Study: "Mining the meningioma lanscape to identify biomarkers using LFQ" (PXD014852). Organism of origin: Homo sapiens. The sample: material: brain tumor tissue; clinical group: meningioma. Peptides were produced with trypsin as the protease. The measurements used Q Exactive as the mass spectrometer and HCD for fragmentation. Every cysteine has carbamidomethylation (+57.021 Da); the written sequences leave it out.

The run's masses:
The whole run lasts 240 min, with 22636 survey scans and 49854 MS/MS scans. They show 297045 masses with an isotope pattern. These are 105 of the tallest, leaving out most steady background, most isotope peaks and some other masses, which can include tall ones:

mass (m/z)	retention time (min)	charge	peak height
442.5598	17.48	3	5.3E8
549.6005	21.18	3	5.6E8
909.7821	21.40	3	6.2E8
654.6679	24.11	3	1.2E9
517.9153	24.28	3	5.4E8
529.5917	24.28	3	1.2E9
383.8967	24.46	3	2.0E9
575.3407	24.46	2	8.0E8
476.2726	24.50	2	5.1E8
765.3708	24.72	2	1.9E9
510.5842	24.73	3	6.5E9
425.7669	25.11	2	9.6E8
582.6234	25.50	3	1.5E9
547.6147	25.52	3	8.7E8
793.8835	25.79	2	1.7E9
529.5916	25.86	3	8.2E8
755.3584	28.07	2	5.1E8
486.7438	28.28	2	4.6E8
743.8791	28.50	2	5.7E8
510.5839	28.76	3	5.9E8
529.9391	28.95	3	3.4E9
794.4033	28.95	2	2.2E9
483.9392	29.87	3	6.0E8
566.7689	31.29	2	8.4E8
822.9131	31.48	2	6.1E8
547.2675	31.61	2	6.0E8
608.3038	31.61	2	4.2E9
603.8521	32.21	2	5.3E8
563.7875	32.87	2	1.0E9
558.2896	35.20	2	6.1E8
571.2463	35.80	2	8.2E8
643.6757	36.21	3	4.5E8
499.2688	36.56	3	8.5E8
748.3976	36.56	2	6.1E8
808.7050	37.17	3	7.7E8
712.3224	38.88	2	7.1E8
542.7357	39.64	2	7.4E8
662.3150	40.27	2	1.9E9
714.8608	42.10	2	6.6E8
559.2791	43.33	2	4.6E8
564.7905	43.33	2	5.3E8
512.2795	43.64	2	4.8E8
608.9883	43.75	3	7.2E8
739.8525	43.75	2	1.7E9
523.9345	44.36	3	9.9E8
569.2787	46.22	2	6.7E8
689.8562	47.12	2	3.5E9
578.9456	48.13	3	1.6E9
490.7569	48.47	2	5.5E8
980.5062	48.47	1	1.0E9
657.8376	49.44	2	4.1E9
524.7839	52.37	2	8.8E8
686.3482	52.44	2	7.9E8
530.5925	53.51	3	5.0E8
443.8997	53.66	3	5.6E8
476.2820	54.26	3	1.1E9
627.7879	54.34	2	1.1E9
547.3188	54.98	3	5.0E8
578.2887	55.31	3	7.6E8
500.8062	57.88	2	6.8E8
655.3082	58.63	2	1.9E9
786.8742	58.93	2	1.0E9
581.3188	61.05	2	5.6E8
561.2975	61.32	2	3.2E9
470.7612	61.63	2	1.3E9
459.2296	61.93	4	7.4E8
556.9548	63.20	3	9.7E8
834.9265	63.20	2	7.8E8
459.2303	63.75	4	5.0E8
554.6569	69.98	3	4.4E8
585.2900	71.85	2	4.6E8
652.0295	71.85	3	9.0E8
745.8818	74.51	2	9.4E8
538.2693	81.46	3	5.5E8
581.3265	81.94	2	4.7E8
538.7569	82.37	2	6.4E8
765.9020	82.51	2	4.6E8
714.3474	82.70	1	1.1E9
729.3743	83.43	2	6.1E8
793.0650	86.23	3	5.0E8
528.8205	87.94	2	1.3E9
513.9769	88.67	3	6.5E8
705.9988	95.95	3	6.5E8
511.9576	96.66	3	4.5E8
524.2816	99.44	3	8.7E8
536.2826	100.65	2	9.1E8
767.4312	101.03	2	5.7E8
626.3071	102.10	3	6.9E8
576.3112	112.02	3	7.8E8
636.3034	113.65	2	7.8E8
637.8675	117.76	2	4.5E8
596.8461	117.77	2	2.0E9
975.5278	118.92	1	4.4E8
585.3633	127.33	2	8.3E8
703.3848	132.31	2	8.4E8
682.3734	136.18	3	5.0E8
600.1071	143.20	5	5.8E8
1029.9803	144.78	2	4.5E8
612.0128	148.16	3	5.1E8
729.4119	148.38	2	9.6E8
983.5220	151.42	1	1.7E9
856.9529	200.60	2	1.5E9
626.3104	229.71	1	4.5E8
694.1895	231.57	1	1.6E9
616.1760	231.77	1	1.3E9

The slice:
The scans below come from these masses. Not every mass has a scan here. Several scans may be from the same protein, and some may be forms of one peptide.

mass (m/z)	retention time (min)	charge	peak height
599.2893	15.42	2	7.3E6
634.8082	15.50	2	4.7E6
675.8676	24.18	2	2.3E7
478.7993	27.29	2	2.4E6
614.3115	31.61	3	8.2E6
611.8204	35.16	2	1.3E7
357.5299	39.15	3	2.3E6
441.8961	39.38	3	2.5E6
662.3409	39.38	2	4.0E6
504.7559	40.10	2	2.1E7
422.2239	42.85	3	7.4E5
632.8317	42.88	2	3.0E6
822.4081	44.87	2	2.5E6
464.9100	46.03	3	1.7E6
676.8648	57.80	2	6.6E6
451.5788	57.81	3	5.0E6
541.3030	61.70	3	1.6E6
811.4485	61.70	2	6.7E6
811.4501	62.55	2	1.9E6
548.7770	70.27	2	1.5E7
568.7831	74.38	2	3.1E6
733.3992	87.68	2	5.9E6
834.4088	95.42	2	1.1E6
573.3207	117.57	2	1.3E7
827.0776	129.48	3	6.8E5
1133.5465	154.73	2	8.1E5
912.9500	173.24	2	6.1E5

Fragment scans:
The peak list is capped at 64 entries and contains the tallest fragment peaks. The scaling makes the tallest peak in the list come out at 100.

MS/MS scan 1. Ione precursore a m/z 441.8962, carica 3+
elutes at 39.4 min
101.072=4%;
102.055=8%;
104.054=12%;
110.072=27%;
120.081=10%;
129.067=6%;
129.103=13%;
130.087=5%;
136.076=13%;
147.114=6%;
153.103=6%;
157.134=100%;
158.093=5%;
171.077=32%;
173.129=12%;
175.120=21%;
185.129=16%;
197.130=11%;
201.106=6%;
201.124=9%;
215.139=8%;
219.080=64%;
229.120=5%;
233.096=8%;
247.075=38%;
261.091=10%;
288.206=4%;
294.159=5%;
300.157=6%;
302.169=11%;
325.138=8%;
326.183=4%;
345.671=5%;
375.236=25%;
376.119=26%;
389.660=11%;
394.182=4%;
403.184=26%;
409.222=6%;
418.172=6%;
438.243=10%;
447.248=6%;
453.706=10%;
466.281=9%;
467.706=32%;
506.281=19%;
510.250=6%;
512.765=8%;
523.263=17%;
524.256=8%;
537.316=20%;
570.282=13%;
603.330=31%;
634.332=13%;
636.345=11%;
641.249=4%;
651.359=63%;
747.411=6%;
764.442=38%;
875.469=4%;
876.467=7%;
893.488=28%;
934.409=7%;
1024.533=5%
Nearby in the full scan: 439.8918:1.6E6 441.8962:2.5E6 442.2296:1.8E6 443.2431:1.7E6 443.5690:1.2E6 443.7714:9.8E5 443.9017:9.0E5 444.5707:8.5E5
Peak assignments: 102.06 is imm. E, 104.05 is imm. M, 129.10 is y1-H2O, 130.09 is y1-NH3, 136.08 is imm. Y, 147.11 is y1, 157.13 is a2, 185.13 is b2, 201.12 is internal-LD-CO, 219.08 is internal-DM-CO, 229.12 is internal-LD, 233.10 is internal-ME-CO, 247.08 is internal-DM, 261.09 is internal-ME, 300.16 is b3, 326.18 is y5 2+, 376.12 is internal-DME, 438.24 is y7-H2O 2+, 447.25 is y7 2+, 466.28 is y3, 512.77 is y8 2+, 537.32 is y4, 570.28 is y9 2+, 634.33 is y5-NH3, 651.36 is y5, 747.41 is y6-NH3, 764.44 is y6, 875.47 is y7-H2O, 876.47 is y7-NH3, 893.49 is y7, 1024.53 is y8
Assignment: ALDMEINAYRK
Confidence: 99%
Protein: Lamin-B2 (LMNB2, Q03252)

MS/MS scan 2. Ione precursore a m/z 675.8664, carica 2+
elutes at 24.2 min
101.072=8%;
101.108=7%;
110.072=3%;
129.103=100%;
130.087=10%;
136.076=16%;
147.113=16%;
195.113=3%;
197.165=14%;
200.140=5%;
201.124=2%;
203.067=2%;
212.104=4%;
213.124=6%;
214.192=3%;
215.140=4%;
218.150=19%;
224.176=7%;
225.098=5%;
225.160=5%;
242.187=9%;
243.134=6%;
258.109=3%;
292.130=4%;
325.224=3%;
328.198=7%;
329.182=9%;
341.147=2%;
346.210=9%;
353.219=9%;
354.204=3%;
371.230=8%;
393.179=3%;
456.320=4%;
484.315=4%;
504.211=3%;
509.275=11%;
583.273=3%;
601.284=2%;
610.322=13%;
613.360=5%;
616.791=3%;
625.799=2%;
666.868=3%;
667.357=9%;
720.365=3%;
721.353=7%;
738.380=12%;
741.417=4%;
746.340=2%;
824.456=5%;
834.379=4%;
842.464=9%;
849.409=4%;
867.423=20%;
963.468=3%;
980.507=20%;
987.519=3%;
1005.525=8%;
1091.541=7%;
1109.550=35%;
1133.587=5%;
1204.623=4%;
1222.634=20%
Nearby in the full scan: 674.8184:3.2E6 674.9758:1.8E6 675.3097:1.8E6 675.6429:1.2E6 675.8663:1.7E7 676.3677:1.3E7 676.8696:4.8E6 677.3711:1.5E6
Peak assignments: 101.07 is imm. Q, 101.11 is a1, 129.10 is y1-H2O, 130.09 is y1-NH3, 136.08 is imm. Y, 147.11 is y1, 200.14 is y2-H2O, 201.12 is y2-NH3, 214.19 is a2, 215.14 is internal-LE-CO, 218.15 is y2, 224.18 is b2-H2O, 225.16 is b2-NH3, 242.19 is b2, 243.13 is internal-LE, 258.11 is internal-EQ, 292.13 is internal-YQ, 328.20 is y3-H2O, 329.18 is y3-NH3, 346.21 is y3, 353.22 is b3-H2O, 354.20 is b3-NH3, 371.23 is b3, 393.18 is internal-QTY, 456.32 is a4, 484.32 is b4, 509.28 is y4, 610.32 is y5, 613.36 is b5, 666.87 is precursor-H2O 2+, 667.36 is precursor-NH3 2+, 720.37 is y6-H2O, 721.35 is y6-NH3, 738.38 is y6, 741.42 is b6, 824.46 is b7-H2O, 842.46 is b7, 849.41 is y7-H2O, 867.42 is y7, 980.51 is y8, 987.52 is b8-H2O, 1005.53 is b8, 1091.54 is y9-H2O, 1109.55 is y9, 1133.59 is b9, 1204.62 is b10, 1222.63 is y10
Assignment: KLELEQTYQAK
Confidence: 99%
Protein: Lamin-B2 (LMNB2, Q03252)

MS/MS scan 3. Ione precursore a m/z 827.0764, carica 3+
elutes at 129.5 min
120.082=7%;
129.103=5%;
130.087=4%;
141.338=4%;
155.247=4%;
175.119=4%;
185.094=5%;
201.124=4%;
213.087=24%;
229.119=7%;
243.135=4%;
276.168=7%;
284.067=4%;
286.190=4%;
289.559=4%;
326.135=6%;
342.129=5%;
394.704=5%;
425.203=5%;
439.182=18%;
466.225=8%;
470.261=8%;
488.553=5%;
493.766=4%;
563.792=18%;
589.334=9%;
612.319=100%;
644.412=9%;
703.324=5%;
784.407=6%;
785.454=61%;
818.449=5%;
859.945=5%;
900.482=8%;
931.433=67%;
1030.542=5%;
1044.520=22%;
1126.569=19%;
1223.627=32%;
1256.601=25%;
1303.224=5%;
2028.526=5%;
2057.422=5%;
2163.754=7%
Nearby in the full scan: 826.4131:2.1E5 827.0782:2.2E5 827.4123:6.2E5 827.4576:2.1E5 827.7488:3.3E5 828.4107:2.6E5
Peak assignments: 175.12 is y1, 185.09 is internal-PD-CO, 201.12 is internal-LD-CO, 213.09 is internal-PD, 229.12 is internal-LD, 243.14 is internal-EL, 276.17 is y2, 342.13 is internal-PED, 439.18 is internal-DPPE, 466.23 is b8 2+, 563.79 is y10 2+, 589.33 is y5, 612.32 is y11 2+, 703.32 is b6, 785.45 is y7, 900.48 is y8, 931.43 is b8, 1044.52 is b9, 1126.57 is y10, 1223.63 is y11, 1256.60 is b11
Assignment: GRSELCLDLPDPPEDPVALETR
Confidence: 90%
Protein: KN motif and ankyrin repeat domain-containing protein 2 (KANK2, Q63ZY3)

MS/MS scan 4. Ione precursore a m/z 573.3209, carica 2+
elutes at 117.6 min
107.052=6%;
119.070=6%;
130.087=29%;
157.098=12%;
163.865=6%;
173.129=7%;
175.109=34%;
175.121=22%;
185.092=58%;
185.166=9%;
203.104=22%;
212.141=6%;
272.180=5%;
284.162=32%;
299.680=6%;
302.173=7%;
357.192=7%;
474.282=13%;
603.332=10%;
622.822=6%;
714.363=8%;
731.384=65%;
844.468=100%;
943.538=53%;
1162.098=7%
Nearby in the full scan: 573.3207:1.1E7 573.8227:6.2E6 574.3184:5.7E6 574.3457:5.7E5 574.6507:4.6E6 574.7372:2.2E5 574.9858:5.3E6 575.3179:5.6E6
Peak assignments: 175.11 is a2, 175.12 is y1, 185.09 is b2-H2O, 203.10 is b2, 284.16 is b3-H2O, 302.17 is b3, 357.19 is y5-H2O 2+, 474.28 is y3, 603.33 is y4, 714.36 is y5-NH3, 731.38 is y5, 844.47 is y6, 943.54 is y7
Assignment: TTVLQEWLR
Confidence: 99%
Protein: KN motif and ankyrin repeat domain-containing protein 2 (KANK2, Q63ZY3)

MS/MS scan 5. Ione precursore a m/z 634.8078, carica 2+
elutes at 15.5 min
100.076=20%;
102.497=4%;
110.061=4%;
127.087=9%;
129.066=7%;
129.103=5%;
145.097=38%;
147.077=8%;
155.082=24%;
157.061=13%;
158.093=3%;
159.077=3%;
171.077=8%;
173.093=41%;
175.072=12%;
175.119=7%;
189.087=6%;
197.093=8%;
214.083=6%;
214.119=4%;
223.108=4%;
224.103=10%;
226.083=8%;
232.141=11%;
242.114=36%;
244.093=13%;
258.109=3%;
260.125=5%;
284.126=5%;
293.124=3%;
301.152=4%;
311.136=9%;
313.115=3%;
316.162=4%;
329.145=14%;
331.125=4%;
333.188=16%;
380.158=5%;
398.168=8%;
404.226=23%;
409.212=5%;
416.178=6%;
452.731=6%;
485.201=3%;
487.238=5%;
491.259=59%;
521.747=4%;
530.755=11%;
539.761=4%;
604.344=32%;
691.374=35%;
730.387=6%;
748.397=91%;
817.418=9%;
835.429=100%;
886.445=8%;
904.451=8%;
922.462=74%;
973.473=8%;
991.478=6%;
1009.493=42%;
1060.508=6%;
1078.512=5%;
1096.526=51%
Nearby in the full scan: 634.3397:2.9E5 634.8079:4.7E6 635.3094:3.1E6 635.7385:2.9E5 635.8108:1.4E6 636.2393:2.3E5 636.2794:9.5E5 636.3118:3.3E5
Peak assignments: 145.10 is a2, 147.08 is internal-SS-CO, 155.08 is b2-H2O, 157.06 is internal-SS-H2O, 158.09 is y1-NH3, 159.08 is internal-SA, 171.08 is internal-TS-H2O, 173.09 is b2, 175.07 is internal-SS, 175.12 is y1, 189.09 is internal-TS, 232.14 is y2, 242.11 is b3-H2O, 260.13 is b3, 316.16 is y3-NH3, 329.15 is b4-H2O, 333.19 is y3, 404.23 is y4, 409.21 is y9-H2O 2+, 416.18 is b5-H2O, 452.73 is y10-H2O 2+, 491.26 is y5, 539.76 is y12-H2O 2+, 604.34 is y6, 691.37 is y7, 730.39 is y8-H2O, 748.40 is y8, 817.42 is y9-H2O, 835.43 is y9, 904.45 is y10-H2O, 922.46 is y10, 991.48 is y11-H2O, 1009.49 is y11, 1078.51 is y12-H2O, 1096.53 is y12
Assignment: ATSSSSGSLSATGR
Confidence: 99%
Protein: Lamin-B2 (LMNB2, Q03252)

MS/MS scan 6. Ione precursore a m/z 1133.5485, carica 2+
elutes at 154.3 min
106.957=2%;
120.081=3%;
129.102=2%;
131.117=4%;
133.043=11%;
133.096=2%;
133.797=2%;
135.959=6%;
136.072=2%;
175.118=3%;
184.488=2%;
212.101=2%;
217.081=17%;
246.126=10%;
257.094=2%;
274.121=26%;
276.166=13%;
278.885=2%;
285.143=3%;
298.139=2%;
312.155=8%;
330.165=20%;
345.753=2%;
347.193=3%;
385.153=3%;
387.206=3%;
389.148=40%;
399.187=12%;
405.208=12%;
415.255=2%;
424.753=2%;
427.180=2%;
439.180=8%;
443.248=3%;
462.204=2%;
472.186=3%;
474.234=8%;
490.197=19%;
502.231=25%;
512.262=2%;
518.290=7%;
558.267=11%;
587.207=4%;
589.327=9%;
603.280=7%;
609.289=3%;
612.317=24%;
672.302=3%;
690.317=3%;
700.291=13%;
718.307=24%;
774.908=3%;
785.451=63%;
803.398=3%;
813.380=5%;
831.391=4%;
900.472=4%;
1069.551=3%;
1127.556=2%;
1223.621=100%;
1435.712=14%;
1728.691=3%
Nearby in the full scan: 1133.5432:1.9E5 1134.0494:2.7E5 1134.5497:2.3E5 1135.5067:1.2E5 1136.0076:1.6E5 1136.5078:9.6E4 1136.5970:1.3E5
Against scan 3, this peptide measures about 213.12 Da lighter. The peaks in common include scan 3's y1, y2, y5, y7, y8, y11 and y11 2+. Moved by the same mass: that scan's b6 to 490.20 (b4 here), b8 to 718.31 (b6 here), b9 to 831.39 (b7 here).
Peak assignments: 133.04 is imm. C(cam), 175.12 is y1, 217.08 is b2, 246.13 is internal-LC-CO, 274.12 is internal-LC, 276.17 is y2, 312.16 is b3-H2O, 330.17 is b3, 387.21 is y3-H2O, 389.15 is internal-CLD, 405.21 is y3, 439.18 is internal-DPPE, 462.20 is a4, 472.19 is b4-H2O, 490.20 is b4, 502.23 is internal-LCLD, 518.29 is y4, 589.33 is y5, 603.28 is b5, 609.29 is internal-PEDPVA, 612.32 is y11 2+, 700.29 is b6-H2O, 718.31 is b6, 774.91 is y14 2+, 785.45 is y7, 803.40 is a7, 813.38 is b7-H2O, 831.39 is b7, 900.47 is y8, 1223.62 is y11, 1435.71 is y13
Assignment: SELCLDLPDPPEDPVALETR
Confidence: 99%
Protein: KN motif and ankyrin repeat domain-containing protein 2 (KANK2, Q63ZY3)

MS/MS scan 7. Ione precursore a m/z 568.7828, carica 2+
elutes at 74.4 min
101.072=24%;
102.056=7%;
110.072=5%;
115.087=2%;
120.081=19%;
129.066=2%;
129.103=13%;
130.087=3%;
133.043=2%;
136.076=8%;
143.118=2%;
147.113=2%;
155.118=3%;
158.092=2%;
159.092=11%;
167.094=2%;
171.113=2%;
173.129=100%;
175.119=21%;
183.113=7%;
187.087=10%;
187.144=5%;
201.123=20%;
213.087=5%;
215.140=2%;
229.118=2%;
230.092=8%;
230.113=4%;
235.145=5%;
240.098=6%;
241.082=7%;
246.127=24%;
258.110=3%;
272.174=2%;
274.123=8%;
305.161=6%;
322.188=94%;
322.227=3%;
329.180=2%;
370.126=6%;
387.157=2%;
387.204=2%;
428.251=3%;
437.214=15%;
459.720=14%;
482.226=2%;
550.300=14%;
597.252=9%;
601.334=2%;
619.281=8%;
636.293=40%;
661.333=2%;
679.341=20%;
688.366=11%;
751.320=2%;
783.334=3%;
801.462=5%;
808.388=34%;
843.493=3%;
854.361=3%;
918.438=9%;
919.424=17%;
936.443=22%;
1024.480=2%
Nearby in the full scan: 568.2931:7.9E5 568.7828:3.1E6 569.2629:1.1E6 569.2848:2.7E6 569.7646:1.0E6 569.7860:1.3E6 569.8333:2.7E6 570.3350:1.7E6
Peak assignments: 101.07 is imm. Q, 102.06 is imm. E, 120.08 is imm. F, 158.09 is y1-NH3, 173.13 is a2, 175.12 is y1, 183.11 is b2-H2O, 201.12 is b2, 229.12 is internal-LD, 230.11 is internal-QE-CO, 240.10 is internal-QE-H2O, 258.11 is internal-QE, 305.16 is y2-NH3, 322.19 is y2, 329.18 is b3, 437.21 is y3, 459.72 is y7-H2O 2+, 550.30 is y4, 661.33 is y5-H2O, 679.34 is y5, 808.39 is y6, 918.44 is y7-H2O, 919.42 is y7-NH3, 936.44 is y7
Assignment: SLQEELDFR
Confidence: 99%
Protein: Lamin-B2 (LMNB2, Q03252)

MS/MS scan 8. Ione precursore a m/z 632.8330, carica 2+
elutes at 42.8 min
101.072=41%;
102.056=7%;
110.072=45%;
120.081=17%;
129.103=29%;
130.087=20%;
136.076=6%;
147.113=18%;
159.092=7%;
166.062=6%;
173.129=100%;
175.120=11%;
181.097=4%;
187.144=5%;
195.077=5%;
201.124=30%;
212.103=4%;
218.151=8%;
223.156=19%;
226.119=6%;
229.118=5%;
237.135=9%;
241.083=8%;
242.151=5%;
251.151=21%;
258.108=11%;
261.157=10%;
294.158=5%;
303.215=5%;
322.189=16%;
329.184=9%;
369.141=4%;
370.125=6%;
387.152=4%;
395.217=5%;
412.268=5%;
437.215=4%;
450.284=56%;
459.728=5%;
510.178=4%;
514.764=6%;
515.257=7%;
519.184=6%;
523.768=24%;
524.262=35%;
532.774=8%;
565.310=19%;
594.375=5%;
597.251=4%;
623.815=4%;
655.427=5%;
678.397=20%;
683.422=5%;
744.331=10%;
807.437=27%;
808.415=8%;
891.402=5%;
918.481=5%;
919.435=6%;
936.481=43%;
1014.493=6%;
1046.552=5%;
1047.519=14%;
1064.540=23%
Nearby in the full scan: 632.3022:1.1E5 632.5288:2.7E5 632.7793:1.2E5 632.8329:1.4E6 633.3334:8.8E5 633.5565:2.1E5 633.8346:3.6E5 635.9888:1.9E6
Against scan 7, this peptide measures about 128.10 Da heavier. The peaks in common include scan 7's b2 and b3. Moved by the same mass: scan 7's y1 to 303.22 (y2 here), y2 to 450.28 (y3 here), y3 to 565.31 (y4 here), y4 to 678.40 (y5 here), y5 to 807.44 (y6 here).
Peak assignments: 101.07 is imm. Q, 102.06 is imm. E, 120.08 is imm. F, 129.10 is y1-H2O, 130.09 is y1-NH3, 147.11 is y1, 173.13 is a2, 201.12 is b2, 229.12 is internal-LD, 242.15 is internal-LQ, 258.11 is internal-QE, 303.22 is y2, 329.18 is b3, 369.14 is internal-QEE-H2O, 387.15 is internal-QEE, 395.22 is y6-H2O 2+, 450.28 is y3, 523.77 is y8-H2O 2+, 524.26 is y8-NH3 2+, 532.77 is y8 2+, 565.31 is y4, 678.40 is y5, 807.44 is y6, 936.48 is y7, 1047.52 is y8-NH3, 1064.54 is y8
Assignment: SLQEELDFRK
Confidence: 99%
Protein: Lamin-B2 (LMNB2, Q03252)

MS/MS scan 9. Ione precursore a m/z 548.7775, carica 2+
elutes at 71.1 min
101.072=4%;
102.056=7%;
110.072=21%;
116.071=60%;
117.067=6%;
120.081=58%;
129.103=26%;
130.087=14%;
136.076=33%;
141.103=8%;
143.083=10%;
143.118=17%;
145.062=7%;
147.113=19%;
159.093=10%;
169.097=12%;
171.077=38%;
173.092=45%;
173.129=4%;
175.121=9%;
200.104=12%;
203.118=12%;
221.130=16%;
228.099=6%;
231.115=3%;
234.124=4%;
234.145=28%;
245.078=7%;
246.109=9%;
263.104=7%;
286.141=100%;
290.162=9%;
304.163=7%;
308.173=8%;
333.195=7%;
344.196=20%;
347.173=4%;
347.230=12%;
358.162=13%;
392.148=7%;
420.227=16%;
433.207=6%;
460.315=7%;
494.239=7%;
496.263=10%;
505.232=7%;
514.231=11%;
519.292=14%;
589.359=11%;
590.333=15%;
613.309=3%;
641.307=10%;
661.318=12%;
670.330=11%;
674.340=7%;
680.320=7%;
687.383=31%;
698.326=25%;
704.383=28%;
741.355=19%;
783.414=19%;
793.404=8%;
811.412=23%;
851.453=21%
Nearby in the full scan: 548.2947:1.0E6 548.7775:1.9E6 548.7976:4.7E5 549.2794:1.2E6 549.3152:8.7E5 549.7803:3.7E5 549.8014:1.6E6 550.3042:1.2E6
Peak assignments: 102.06 is imm. E, 117.07 is a2, 120.08 is imm. F, 129.10 is y1-H2O, 130.09 is y1-NH3, 145.06 is b2, 147.11 is y1, 228.10 is b3-H2O, 234.15 is y2, 246.11 is b3, 347.23 is y3, 358.16 is internal-DEL, 392.15 is internal-FDE, 460.32 is y4, 496.26 is y9-H2O 2+, 505.23 is internal-FDEL, 589.36 is y5, 704.38 is y6, 851.45 is y7
Assignment: SGTFDELLSK
Confidence: 99%
Protein: Cationic amino acid transporter 2 (SLC7A2, P52569)

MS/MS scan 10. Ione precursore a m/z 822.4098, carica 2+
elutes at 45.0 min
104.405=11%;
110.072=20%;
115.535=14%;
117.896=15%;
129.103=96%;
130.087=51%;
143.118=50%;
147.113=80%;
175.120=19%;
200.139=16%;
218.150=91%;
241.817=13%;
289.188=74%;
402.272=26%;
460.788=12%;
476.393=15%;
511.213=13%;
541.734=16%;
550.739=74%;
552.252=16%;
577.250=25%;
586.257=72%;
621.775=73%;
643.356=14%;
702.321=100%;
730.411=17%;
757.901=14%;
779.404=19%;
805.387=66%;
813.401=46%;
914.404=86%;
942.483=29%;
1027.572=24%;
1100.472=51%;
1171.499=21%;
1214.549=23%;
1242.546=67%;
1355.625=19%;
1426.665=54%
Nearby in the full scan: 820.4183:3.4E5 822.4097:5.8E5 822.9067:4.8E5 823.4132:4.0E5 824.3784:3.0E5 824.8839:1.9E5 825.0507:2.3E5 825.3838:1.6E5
Peak assignments: 129.10 is y1-H2O, 130.09 is y1-NH3, 147.11 is y1, 200.14 is y2-H2O, 218.15 is y2, 289.19 is y3, 402.27 is y4, 541.73 is b10-H2O 2+, 550.74 is b10 2+, 577.25 is b11-H2O 2+, 586.26 is b11 2+, 621.78 is b12 2+, 702.32 is b6, 730.41 is y8, 813.40 is precursor-H2O 2+, 914.40 is b8, 942.48 is y10, 1100.47 is b10, 1171.50 is b11, 1214.55 is a12, 1242.55 is b12, 1355.63 is b13, 1426.67 is b14
Assignment: ERDLGMPDGEAALAAK
Confidence: 99%
Protein: KN motif and ankyrin repeat domain-containing protein 2 (KANK2, Q63ZY3)

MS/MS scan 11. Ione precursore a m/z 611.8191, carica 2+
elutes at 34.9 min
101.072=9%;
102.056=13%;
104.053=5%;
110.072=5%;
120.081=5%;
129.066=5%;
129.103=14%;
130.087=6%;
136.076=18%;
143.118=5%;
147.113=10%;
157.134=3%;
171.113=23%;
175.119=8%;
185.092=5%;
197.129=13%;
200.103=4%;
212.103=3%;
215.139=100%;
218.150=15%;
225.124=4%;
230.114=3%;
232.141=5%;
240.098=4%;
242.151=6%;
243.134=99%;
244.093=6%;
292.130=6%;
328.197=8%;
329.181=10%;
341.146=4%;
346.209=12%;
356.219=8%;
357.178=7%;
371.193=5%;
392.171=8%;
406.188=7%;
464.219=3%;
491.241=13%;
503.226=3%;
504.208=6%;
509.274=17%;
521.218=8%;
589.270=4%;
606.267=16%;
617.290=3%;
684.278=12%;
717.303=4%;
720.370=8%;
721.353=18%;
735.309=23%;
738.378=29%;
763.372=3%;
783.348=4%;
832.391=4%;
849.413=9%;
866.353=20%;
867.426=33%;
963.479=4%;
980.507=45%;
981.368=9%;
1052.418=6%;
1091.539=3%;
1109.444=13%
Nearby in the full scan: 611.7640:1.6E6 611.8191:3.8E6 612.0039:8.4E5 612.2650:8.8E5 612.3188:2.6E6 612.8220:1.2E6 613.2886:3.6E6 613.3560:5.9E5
Against scan 2, this peptide measures about 128.09 Da lighter. Shared peaks include that scan's y1, y2, y3, y4, y6, y7 and y8. Moved by the same mass: that scan's b3 to 243.13 (b2 here), b4 to 356.22 (b3 here).
Peak assignments: 101.07 is imm. Q, 102.06 is imm. E, 129.10 is y1-H2O, 130.09 is y1-NH3, 136.08 is imm. Y, 147.11 is y1, 200.10 is internal-QA, 212.10 is internal-QT-H2O, 215.14 is a2, 218.15 is y2, 225.12 is b2-H2O, 230.11 is internal-QT, 243.13 is b2, 292.13 is internal-YQ, 328.20 is y3-H2O, 329.18 is y3-NH3, 346.21 is y3, 356.22 is b3, 371.19 is internal-LEQ, 464.22 is internal-TYQA, 509.27 is y4, 720.37 is y6-H2O, 721.35 is y6-NH3, 738.38 is y6, 849.41 is y7-H2O, 867.43 is y7, 963.48 is y8-NH3, 980.51 is y8, 1091.54 is y9-H2O
Assignment: LELEQTYQAK
Confidence: 99%
Protein: Lamin-B2 (LMNB2, Q03252)

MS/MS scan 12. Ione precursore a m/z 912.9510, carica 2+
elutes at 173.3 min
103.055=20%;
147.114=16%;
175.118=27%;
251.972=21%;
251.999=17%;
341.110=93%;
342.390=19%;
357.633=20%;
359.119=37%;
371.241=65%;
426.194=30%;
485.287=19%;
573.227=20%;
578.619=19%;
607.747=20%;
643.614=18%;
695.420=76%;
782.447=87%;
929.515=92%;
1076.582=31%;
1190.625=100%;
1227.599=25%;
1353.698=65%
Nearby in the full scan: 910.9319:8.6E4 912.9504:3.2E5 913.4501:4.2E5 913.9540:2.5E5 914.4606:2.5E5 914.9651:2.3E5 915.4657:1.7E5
Peak assignments: 175.12 is y1, 341.11 is b3-H2O, 359.12 is b3, 371.24 is y3, 485.29 is y4, 695.42 is y6, 782.45 is y7, 929.52 is y8, 1076.58 is y9, 1190.63 is y10, 1353.70 is y11
Assignment: ENDIYNFFSPLNPVR
Confidence: 99%
Protein: Heterogeneous nuclear ribonucleoprotein H (HNRNPH1, P31943) (or a close relative)

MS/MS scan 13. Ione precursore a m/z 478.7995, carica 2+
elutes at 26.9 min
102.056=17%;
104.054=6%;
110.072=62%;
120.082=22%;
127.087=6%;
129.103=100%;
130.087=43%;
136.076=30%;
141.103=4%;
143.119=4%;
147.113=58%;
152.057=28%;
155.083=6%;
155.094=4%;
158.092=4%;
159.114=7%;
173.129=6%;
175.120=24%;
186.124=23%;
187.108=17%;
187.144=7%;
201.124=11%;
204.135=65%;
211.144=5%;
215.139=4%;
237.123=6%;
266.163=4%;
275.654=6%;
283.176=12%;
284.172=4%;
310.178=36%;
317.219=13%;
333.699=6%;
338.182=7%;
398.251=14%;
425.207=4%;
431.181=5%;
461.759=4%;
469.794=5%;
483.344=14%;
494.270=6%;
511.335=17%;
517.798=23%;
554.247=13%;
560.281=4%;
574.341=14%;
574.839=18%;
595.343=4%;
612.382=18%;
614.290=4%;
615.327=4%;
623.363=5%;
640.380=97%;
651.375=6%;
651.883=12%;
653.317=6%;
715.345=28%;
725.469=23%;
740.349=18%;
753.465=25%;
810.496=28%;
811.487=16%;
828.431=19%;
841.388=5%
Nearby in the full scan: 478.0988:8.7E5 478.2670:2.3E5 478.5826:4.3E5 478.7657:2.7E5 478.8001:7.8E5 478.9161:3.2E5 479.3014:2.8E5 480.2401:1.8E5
Peak assignments: 102.06 is imm. E, 129.10 is y1-H2O, 130.09 is y1-NH3, 147.11 is y1, 186.12 is y2-H2O, 187.11 is y2-NH3, 204.14 is y2, 317.22 is y3, 398.25 is b3, 469.79 is precursor-H2O 2+, 483.34 is a4, 511.34 is b4, 612.38 is a5, 640.38 is b5, 725.47 is a6, 753.47 is b6
Assignment: RLQIEIGK
Confidence: 99%
Protein: Lamin-B2 (LMNB2, Q03252)

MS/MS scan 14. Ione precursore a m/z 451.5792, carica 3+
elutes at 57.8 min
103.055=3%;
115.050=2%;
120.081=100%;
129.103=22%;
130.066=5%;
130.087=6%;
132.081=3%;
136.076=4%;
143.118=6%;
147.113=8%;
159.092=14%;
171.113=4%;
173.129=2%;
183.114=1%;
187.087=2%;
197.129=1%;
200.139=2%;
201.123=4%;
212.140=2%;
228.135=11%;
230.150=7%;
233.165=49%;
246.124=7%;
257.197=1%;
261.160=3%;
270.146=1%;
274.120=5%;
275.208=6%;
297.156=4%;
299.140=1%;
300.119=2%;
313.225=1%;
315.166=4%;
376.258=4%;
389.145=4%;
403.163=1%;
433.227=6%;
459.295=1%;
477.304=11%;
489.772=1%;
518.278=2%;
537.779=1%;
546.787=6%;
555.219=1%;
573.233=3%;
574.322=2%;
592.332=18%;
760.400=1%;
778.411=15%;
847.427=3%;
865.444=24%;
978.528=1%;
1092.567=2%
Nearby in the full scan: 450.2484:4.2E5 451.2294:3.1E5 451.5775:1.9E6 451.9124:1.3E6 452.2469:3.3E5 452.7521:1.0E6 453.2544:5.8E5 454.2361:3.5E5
Peak assignments: 120.08 is imm. F, 129.10 is y1-H2O, 130.09 is y1-NH3, 147.11 is y1, 173.13 is a2, 183.11 is b2-H2O, 200.14 is internal-LN-CO, 201.12 is b2, 228.14 is internal-LN, 261.16 is y2, 433.23 is b7 2+, 489.77 is b8 2+, 537.78 is b9-H2O 2+, 546.79 is b9 2+, 847.43 is b7-H2O, 865.44 is b7, 978.53 is b8, 1092.57 is b9
Assignment: SLFM[+15.9949]LKELNNK
Confidence: 85%
Protein: Nitric oxide synthase, inducible (NOS2, P35228)

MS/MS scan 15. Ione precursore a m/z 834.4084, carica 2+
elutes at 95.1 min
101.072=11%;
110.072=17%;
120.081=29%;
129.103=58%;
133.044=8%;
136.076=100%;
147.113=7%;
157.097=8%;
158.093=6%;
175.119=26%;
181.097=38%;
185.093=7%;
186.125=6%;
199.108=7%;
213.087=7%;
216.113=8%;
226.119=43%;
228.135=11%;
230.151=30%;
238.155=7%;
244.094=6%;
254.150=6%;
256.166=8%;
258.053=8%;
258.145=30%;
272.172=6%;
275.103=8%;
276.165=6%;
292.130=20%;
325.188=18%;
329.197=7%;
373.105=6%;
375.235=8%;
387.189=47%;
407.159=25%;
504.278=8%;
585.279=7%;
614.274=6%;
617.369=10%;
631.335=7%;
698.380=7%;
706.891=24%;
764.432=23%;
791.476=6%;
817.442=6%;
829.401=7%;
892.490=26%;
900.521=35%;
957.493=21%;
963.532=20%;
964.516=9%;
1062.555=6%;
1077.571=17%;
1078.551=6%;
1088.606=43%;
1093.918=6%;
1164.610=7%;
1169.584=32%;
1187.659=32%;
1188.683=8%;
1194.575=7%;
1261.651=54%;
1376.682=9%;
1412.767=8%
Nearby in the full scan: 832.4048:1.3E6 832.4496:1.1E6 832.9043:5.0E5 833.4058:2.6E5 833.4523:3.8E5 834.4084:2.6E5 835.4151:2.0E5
Peak assignments: 101.07 is imm. Q, 120.08 is imm. F, 136.08 is imm. Y, 158.09 is y1-NH3, 175.12 is y1, 275.10 is b2-NH3, 292.13 is b2, 375.24 is y3, 407.16 is b3, 504.28 is y4, 617.37 is y5, 631.34 is y11 2+, 764.43 is y6, 892.49 is y7, 963.53 is y8, 1077.57 is y9, 1164.61 is y10, 1261.65 is y11, 1376.68 is y12
Assignment: YQDPSNAQFLESIR
Confidence: 99%
Protein: NSFL1 cofactor p47 (NSFL1C, Q9UNZ2)

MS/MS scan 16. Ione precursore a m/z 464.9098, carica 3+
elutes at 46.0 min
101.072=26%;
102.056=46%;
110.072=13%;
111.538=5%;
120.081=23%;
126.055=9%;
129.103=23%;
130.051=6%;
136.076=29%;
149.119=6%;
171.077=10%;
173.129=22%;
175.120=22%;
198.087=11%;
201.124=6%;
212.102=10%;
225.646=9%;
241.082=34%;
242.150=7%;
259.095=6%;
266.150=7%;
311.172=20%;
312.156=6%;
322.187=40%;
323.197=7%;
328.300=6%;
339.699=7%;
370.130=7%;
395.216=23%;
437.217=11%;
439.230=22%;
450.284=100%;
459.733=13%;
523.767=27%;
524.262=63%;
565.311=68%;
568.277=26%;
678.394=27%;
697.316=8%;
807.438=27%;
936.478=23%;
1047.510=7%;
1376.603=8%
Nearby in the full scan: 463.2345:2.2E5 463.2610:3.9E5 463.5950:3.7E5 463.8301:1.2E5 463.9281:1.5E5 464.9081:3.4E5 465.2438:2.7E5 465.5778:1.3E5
Compared with scan 8, this peptide measures about 128.06 Da heavier. Shared peaks include scan 8's y3, y4, y5, y6 and y7.
Peak assignments: 101.07 is a1, 102.06 is imm. E, 120.08 is imm. F, 129.10 is y1-H2O, 173.13 is internal-SL-CO, 198.09 is b2-H2O, 201.12 is internal-SL, 225.65 is y3 2+, 241.08 is internal-EE-H2O, 242.15 is internal-LQ, 259.10 is internal-EE, 311.17 is b3-H2O, 312.16 is b3-NH3, 339.70 is y5 2+, 395.22 is y6-H2O 2+, 439.23 is b4-H2O, 450.28 is y3, 523.77 is y8-H2O 2+, 524.26 is y8-NH3 2+, 565.31 is y4, 568.28 is b5-H2O, 678.39 is y5, 697.32 is b6-H2O, 807.44 is y6, 936.48 is y7, 1047.51 is y8-NH3
Assignment: QSLQEELDFRK
Confidence: 99%
Protein: Lamin-B2 (LMNB2, Q03252)

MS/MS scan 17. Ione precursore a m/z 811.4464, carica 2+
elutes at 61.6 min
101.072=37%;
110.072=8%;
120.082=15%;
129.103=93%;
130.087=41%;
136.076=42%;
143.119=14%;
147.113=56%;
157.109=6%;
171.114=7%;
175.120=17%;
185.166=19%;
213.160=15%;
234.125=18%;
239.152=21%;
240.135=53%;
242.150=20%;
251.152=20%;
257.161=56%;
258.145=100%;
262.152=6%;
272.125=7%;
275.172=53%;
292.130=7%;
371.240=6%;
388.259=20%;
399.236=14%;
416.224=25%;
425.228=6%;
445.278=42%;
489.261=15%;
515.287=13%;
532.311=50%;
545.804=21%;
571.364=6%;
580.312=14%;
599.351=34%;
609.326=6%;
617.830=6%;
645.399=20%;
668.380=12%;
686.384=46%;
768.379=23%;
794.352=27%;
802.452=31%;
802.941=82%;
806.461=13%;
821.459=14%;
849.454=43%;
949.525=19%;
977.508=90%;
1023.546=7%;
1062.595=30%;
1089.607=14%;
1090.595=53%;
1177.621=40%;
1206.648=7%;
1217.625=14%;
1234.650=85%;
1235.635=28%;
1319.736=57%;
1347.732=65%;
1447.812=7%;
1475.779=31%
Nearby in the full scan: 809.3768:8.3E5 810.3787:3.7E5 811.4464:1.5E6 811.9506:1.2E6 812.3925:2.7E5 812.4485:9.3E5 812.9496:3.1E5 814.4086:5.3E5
Peak assignments: 101.07 is imm. Q, 129.10 is y1-H2O, 130.09 is y1-NH3, 136.08 is imm. Y, 143.12 is internal-GL-CO, 147.11 is y1, 171.11 is internal-GL, 242.15 is internal-QL, 257.16 is y2-H2O, 258.15 is y2-NH3, 275.17 is y2, 292.13 is internal-YQ, 371.24 is a3, 388.26 is y3, 399.24 is b3, 416.22 is b7-H2O 2+, 425.23 is b7 2+, 445.28 is y4, 489.26 is b8 2+, 515.29 is y5-NH3, 532.31 is y5, 545.80 is b9 2+, 580.31 is b10-H2O 2+, 599.35 is b5, 617.83 is b11 2+, 645.40 is y6, 668.38 is b6-H2O, 686.38 is b6, 802.45 is precursor-H2O 2+, 802.94 is precursor-NH3 2+, 821.46 is a7, 849.45 is b7, 977.51 is b8, 1023.55 is y9, 1062.60 is a9, 1090.60 is b9, 1177.62 is b10, 1206.65 is y11-NH3, 1217.63 is b11-NH3, 1234.65 is b11, 1319.74 is a12, 1347.73 is b12, 1475.78 is b13
Assignment: RLESLSYQLSGLQK
Confidence: 99%
Protein: Lamin-B2 (LMNB2, Q03252)

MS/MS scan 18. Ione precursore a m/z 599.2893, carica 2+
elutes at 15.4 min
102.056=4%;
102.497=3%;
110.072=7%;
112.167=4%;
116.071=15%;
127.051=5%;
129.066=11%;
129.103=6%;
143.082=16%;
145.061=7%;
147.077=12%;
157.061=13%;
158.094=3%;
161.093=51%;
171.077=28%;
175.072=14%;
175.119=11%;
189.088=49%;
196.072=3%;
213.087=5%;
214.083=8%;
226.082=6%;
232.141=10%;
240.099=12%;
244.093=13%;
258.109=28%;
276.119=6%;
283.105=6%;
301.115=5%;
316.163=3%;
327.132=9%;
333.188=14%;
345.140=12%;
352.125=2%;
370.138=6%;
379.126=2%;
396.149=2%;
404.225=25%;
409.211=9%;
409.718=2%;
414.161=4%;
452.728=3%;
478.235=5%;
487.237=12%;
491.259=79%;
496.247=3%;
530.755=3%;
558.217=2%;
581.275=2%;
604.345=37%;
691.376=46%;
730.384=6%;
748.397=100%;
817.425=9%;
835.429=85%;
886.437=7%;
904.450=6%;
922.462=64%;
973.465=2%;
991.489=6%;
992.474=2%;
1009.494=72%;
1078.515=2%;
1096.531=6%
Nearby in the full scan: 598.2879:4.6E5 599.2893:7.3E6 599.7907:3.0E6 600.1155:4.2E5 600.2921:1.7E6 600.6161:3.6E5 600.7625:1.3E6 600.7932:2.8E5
Compared with scan 5, the neutral mass is about 71.04 Da lighter. Recurring here: scan 5's y5, y6, y7, y8, y9, y10, y11 and y12. Moved by the same mass: scan 5's b3 to 189.09 (b2 here).
Peak assignments: 127.05 is internal-SG-H2O, 145.06 is internal-SG, 147.08 is internal-SS-CO, 157.06 is internal-SS-H2O, 158.09 is y1-NH3, 161.09 is a2, 171.08 is b2-H2O, 175.07 is internal-SS, 175.12 is y1, 189.09 is b2, 232.14 is y2, 258.11 is b3-H2O, 276.12 is b3, 316.16 is y3-NH3, 333.19 is y3, 345.14 is b4-H2O, 404.23 is y4, 409.21 is y9-H2O 2+, 452.73 is y10-H2O 2+, 491.26 is y5, 496.25 is y11-H2O 2+, 604.35 is y6, 691.38 is y7, 730.38 is y8-H2O, 748.40 is y8, 817.43 is y9-H2O, 835.43 is y9, 904.45 is y10-H2O, 922.46 is y10, 991.49 is y11-H2O, 992.47 is y11-NH3, 1009.49 is y11, 1078.52 is y12-H2O, 1096.53 is y12
Assignment: TSSSSGSLSATGR
Confidence: 99%
Protein: Lamin-B2 (LMNB2, Q03252)

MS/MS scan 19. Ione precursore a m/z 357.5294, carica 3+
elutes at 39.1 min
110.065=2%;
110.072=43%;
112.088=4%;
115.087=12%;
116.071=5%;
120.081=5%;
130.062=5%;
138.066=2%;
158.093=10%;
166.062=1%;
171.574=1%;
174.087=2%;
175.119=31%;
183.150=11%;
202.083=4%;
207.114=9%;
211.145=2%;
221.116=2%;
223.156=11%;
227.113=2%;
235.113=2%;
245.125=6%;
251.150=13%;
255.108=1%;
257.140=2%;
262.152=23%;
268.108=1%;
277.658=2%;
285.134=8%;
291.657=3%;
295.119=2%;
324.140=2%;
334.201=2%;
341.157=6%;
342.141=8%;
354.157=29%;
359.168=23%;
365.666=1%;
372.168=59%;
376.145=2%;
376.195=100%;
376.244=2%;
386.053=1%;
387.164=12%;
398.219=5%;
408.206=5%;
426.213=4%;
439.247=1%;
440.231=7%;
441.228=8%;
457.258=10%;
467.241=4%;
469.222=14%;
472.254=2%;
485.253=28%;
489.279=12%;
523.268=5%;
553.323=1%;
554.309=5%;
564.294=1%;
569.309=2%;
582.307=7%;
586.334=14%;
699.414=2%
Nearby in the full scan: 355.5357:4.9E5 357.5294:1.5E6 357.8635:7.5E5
Peak assignments: 110.07 is imm. H, 112.09 is imm. R-NH3, 120.08 is imm. F, 158.09 is y1-NH3, 174.09 is internal-NS-CO, 175.12 is y1, 183.15 is internal-LP-CO, 202.08 is internal-NS, 207.11 is a2, 211.15 is internal-LP, 223.16 is internal-HL-CO, 245.13 is y2-NH3, 251.15 is internal-HL, 257.14 is internal-FH-CO, 262.15 is y2, 285.13 is internal-FH, 291.66 is b5 2+, 354.16 is b3-H2O, 359.17 is y3-NH3, 372.17 is b3, 376.20 is y3, 398.22 is internal-FHL, 457.26 is a4, 467.24 is b4-H2O, 472.25 is y4-NH3, 485.25 is b4, 489.28 is y4, 554.31 is a5, 564.29 is b5-H2O, 569.31 is y5-NH3, 582.31 is b5, 586.33 is y5, 699.41 is y6
Assignment: SFHLPINSR
Confidence: 99%
Protein: Transmembrane emp24 domain-containing protein 10 (TMED10, P49755)

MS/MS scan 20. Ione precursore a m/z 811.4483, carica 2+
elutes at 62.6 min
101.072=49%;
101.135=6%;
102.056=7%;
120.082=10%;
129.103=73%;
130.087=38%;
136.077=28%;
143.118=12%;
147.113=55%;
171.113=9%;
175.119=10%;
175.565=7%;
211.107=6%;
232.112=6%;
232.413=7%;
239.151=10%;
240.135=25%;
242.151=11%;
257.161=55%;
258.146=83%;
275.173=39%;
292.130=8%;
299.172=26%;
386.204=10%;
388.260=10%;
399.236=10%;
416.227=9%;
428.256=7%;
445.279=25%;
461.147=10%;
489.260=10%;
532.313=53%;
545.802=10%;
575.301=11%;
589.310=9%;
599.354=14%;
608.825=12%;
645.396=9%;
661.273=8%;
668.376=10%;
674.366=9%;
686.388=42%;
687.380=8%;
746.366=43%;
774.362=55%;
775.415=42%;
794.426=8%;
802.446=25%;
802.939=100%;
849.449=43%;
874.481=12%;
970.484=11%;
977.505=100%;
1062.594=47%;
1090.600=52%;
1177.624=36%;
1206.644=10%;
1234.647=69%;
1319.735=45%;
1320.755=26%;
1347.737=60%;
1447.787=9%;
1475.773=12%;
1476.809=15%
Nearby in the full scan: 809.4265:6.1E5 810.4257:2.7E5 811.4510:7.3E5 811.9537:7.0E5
The same precursor as scan 17. The peaks in common include that scan's b12, b13, y1, y2, y3, y4, y5 and y6.
Peak assignments: 101.07 is imm. Q, 102.06 is imm. E, 129.10 is y1-H2O, 130.09 is y1-NH3, 136.08 is imm. Y, 143.12 is internal-GL-CO, 147.11 is y1, 171.11 is internal-GL, 242.15 is internal-QL, 257.16 is y2-H2O, 258.15 is y2-NH3, 275.17 is y2, 292.13 is internal-YQ, 299.17 is internal-GLQ, 386.20 is internal-QLSG, 388.26 is y3, 399.24 is b3, 416.23 is b7-H2O 2+, 428.26 is y4-NH3, 445.28 is y4, 489.26 is b8 2+, 532.31 is y5, 545.80 is b9 2+, 589.31 is b10 2+, 599.35 is b5, 608.83 is b11-H2O 2+, 645.40 is y6, 668.38 is b6-H2O, 674.37 is b12 2+, 686.39 is b6, 802.45 is precursor-H2O 2+, 802.94 is precursor-NH3 2+, 849.45 is b7, 977.51 is b8, 1062.59 is a9, 1090.60 is b9, 1177.62 is b10, 1206.64 is y11-NH3, 1234.65 is b11, 1319.74 is a12, 1347.74 is b12, 1447.79 is y13-H2O, 1475.77 is b13
Assignment: RLESLSYQLSGLQK
Confidence: 99%
Protein: Lamin-B2 (LMNB2, Q03252)

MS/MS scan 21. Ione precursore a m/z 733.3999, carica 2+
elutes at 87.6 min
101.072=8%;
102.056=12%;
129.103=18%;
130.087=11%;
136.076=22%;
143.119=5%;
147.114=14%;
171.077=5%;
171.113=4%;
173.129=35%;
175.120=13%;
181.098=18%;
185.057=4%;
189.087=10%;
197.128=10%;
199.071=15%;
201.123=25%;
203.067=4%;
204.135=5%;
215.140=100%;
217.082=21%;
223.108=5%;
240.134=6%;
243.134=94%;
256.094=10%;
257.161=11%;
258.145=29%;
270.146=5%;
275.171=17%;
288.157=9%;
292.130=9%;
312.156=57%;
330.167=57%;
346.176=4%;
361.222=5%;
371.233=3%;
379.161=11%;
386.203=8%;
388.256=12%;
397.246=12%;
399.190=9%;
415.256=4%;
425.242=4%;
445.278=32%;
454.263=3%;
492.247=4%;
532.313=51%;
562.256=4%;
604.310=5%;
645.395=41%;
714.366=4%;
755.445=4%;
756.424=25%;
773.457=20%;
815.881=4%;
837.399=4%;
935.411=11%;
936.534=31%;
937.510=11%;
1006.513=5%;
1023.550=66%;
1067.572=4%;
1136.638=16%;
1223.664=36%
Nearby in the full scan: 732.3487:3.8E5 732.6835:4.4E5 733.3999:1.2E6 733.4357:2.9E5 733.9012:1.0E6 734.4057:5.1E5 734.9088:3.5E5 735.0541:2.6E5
Against scan 17, the neutral mass is about 156.09 Da lighter. Recurring here: scan 17's y1, y2, y3, y4, y5, y6 and y9.
Peak assignments: 101.07 is imm. Q, 102.06 is imm. E, 129.10 is y1-H2O, 130.09 is y1-NH3, 136.08 is imm. Y, 143.12 is internal-GL-CO, 147.11 is y1, 171.11 is internal-GL, 173.13 is internal-SL-CO, 189.09 is internal-ES-CO, 199.07 is internal-ES-H2O, 201.12 is internal-SL, 215.14 is a2, 217.08 is internal-ES, 243.13 is b2, 257.16 is y2-H2O, 258.15 is y2-NH3, 270.15 is internal-SLS-H2O, 275.17 is y2, 288.16 is internal-SLS, 292.13 is internal-YQ, 312.16 is b3-H2O, 330.17 is b3, 371.23 is y3-NH3, 379.16 is internal-SYQ, 386.20 is internal-QLSG, 388.26 is y3, 425.24 is b4-H2O, 445.28 is y4, 492.25 is internal-LSYQ, 532.31 is y5, 645.40 is y6, 755.45 is y7-H2O, 756.42 is y7-NH3, 773.46 is y7, 1023.55 is y9, 1136.64 is y10, 1223.66 is y11
Assignment: LESLSYQLSGLQK
Confidence: 99%
Protein: Lamin-B2 (LMNB2, Q03252)

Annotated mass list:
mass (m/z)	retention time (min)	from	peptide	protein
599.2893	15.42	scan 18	TSSSSGSLSATGR	LMNB2
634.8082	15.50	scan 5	ATSSSSGSLSATGR	LMNB2
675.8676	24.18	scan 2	KLELEQTYQAK	LMNB2
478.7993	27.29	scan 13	RLQIEIGK	LMNB2
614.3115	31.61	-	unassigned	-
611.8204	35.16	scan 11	LELEQTYQAK	LMNB2
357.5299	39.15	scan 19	SFHLPINSR	TMED10
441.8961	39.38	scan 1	ALDMEINAYRK	LMNB2
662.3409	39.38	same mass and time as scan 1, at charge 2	ALDMEINAYRK	LMNB2
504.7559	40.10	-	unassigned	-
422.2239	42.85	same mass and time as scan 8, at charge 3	SLQEELDFRK	LMNB2
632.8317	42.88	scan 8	SLQEELDFRK	LMNB2
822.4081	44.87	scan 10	ERDLGMPDGEAALAAK	KANK2
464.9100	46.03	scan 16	QSLQEELDFRK	LMNB2
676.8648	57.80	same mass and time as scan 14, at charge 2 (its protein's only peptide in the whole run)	SLFM[+15.9949]LKELNNK	NOS2 (rests on one peptide)
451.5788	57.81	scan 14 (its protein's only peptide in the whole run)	SLFM[+15.9949]LKELNNK	NOS2 (rests on one peptide)
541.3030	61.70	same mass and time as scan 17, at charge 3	RLESLSYQLSGLQK	LMNB2
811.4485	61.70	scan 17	RLESLSYQLSGLQK	LMNB2
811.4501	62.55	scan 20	RLESLSYQLSGLQK	LMNB2
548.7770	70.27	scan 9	SGTFDELLSK	SLC7A2
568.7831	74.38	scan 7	SLQEELDFR	LMNB2
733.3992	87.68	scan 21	LESLSYQLSGLQK	LMNB2
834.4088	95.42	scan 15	YQDPSNAQFLESIR	NSFL1C
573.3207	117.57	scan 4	TTVLQEWLR	KANK2
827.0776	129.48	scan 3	GRSELCLDLPDPPEDPVALETR	KANK2
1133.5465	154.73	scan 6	SELCLDLPDPPEDPVALETR	KANK2
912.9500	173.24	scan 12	ENDIYNFFSPLNPVR	HNRNPH1 (or a close relative)

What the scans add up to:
- Scans 1, 2, 5, 7, 8, 11, 13, 16, 17, 18, 20 and 21: 11 peptides of Lamin-B2 (LMNB2, Q03252). These scans cover residues 116-123, 213-223, 275-285, 313-326, 383-393 and 417-430 of its 620 residues.
- Scans 3, 4, 6 and 10: 4 peptides of KN motif and ankyrin repeat domain-containing protein 2 (KANK2, Q63ZY3). These scans cover residues 244-265, 273-288 and 621-629 of its 851 residues.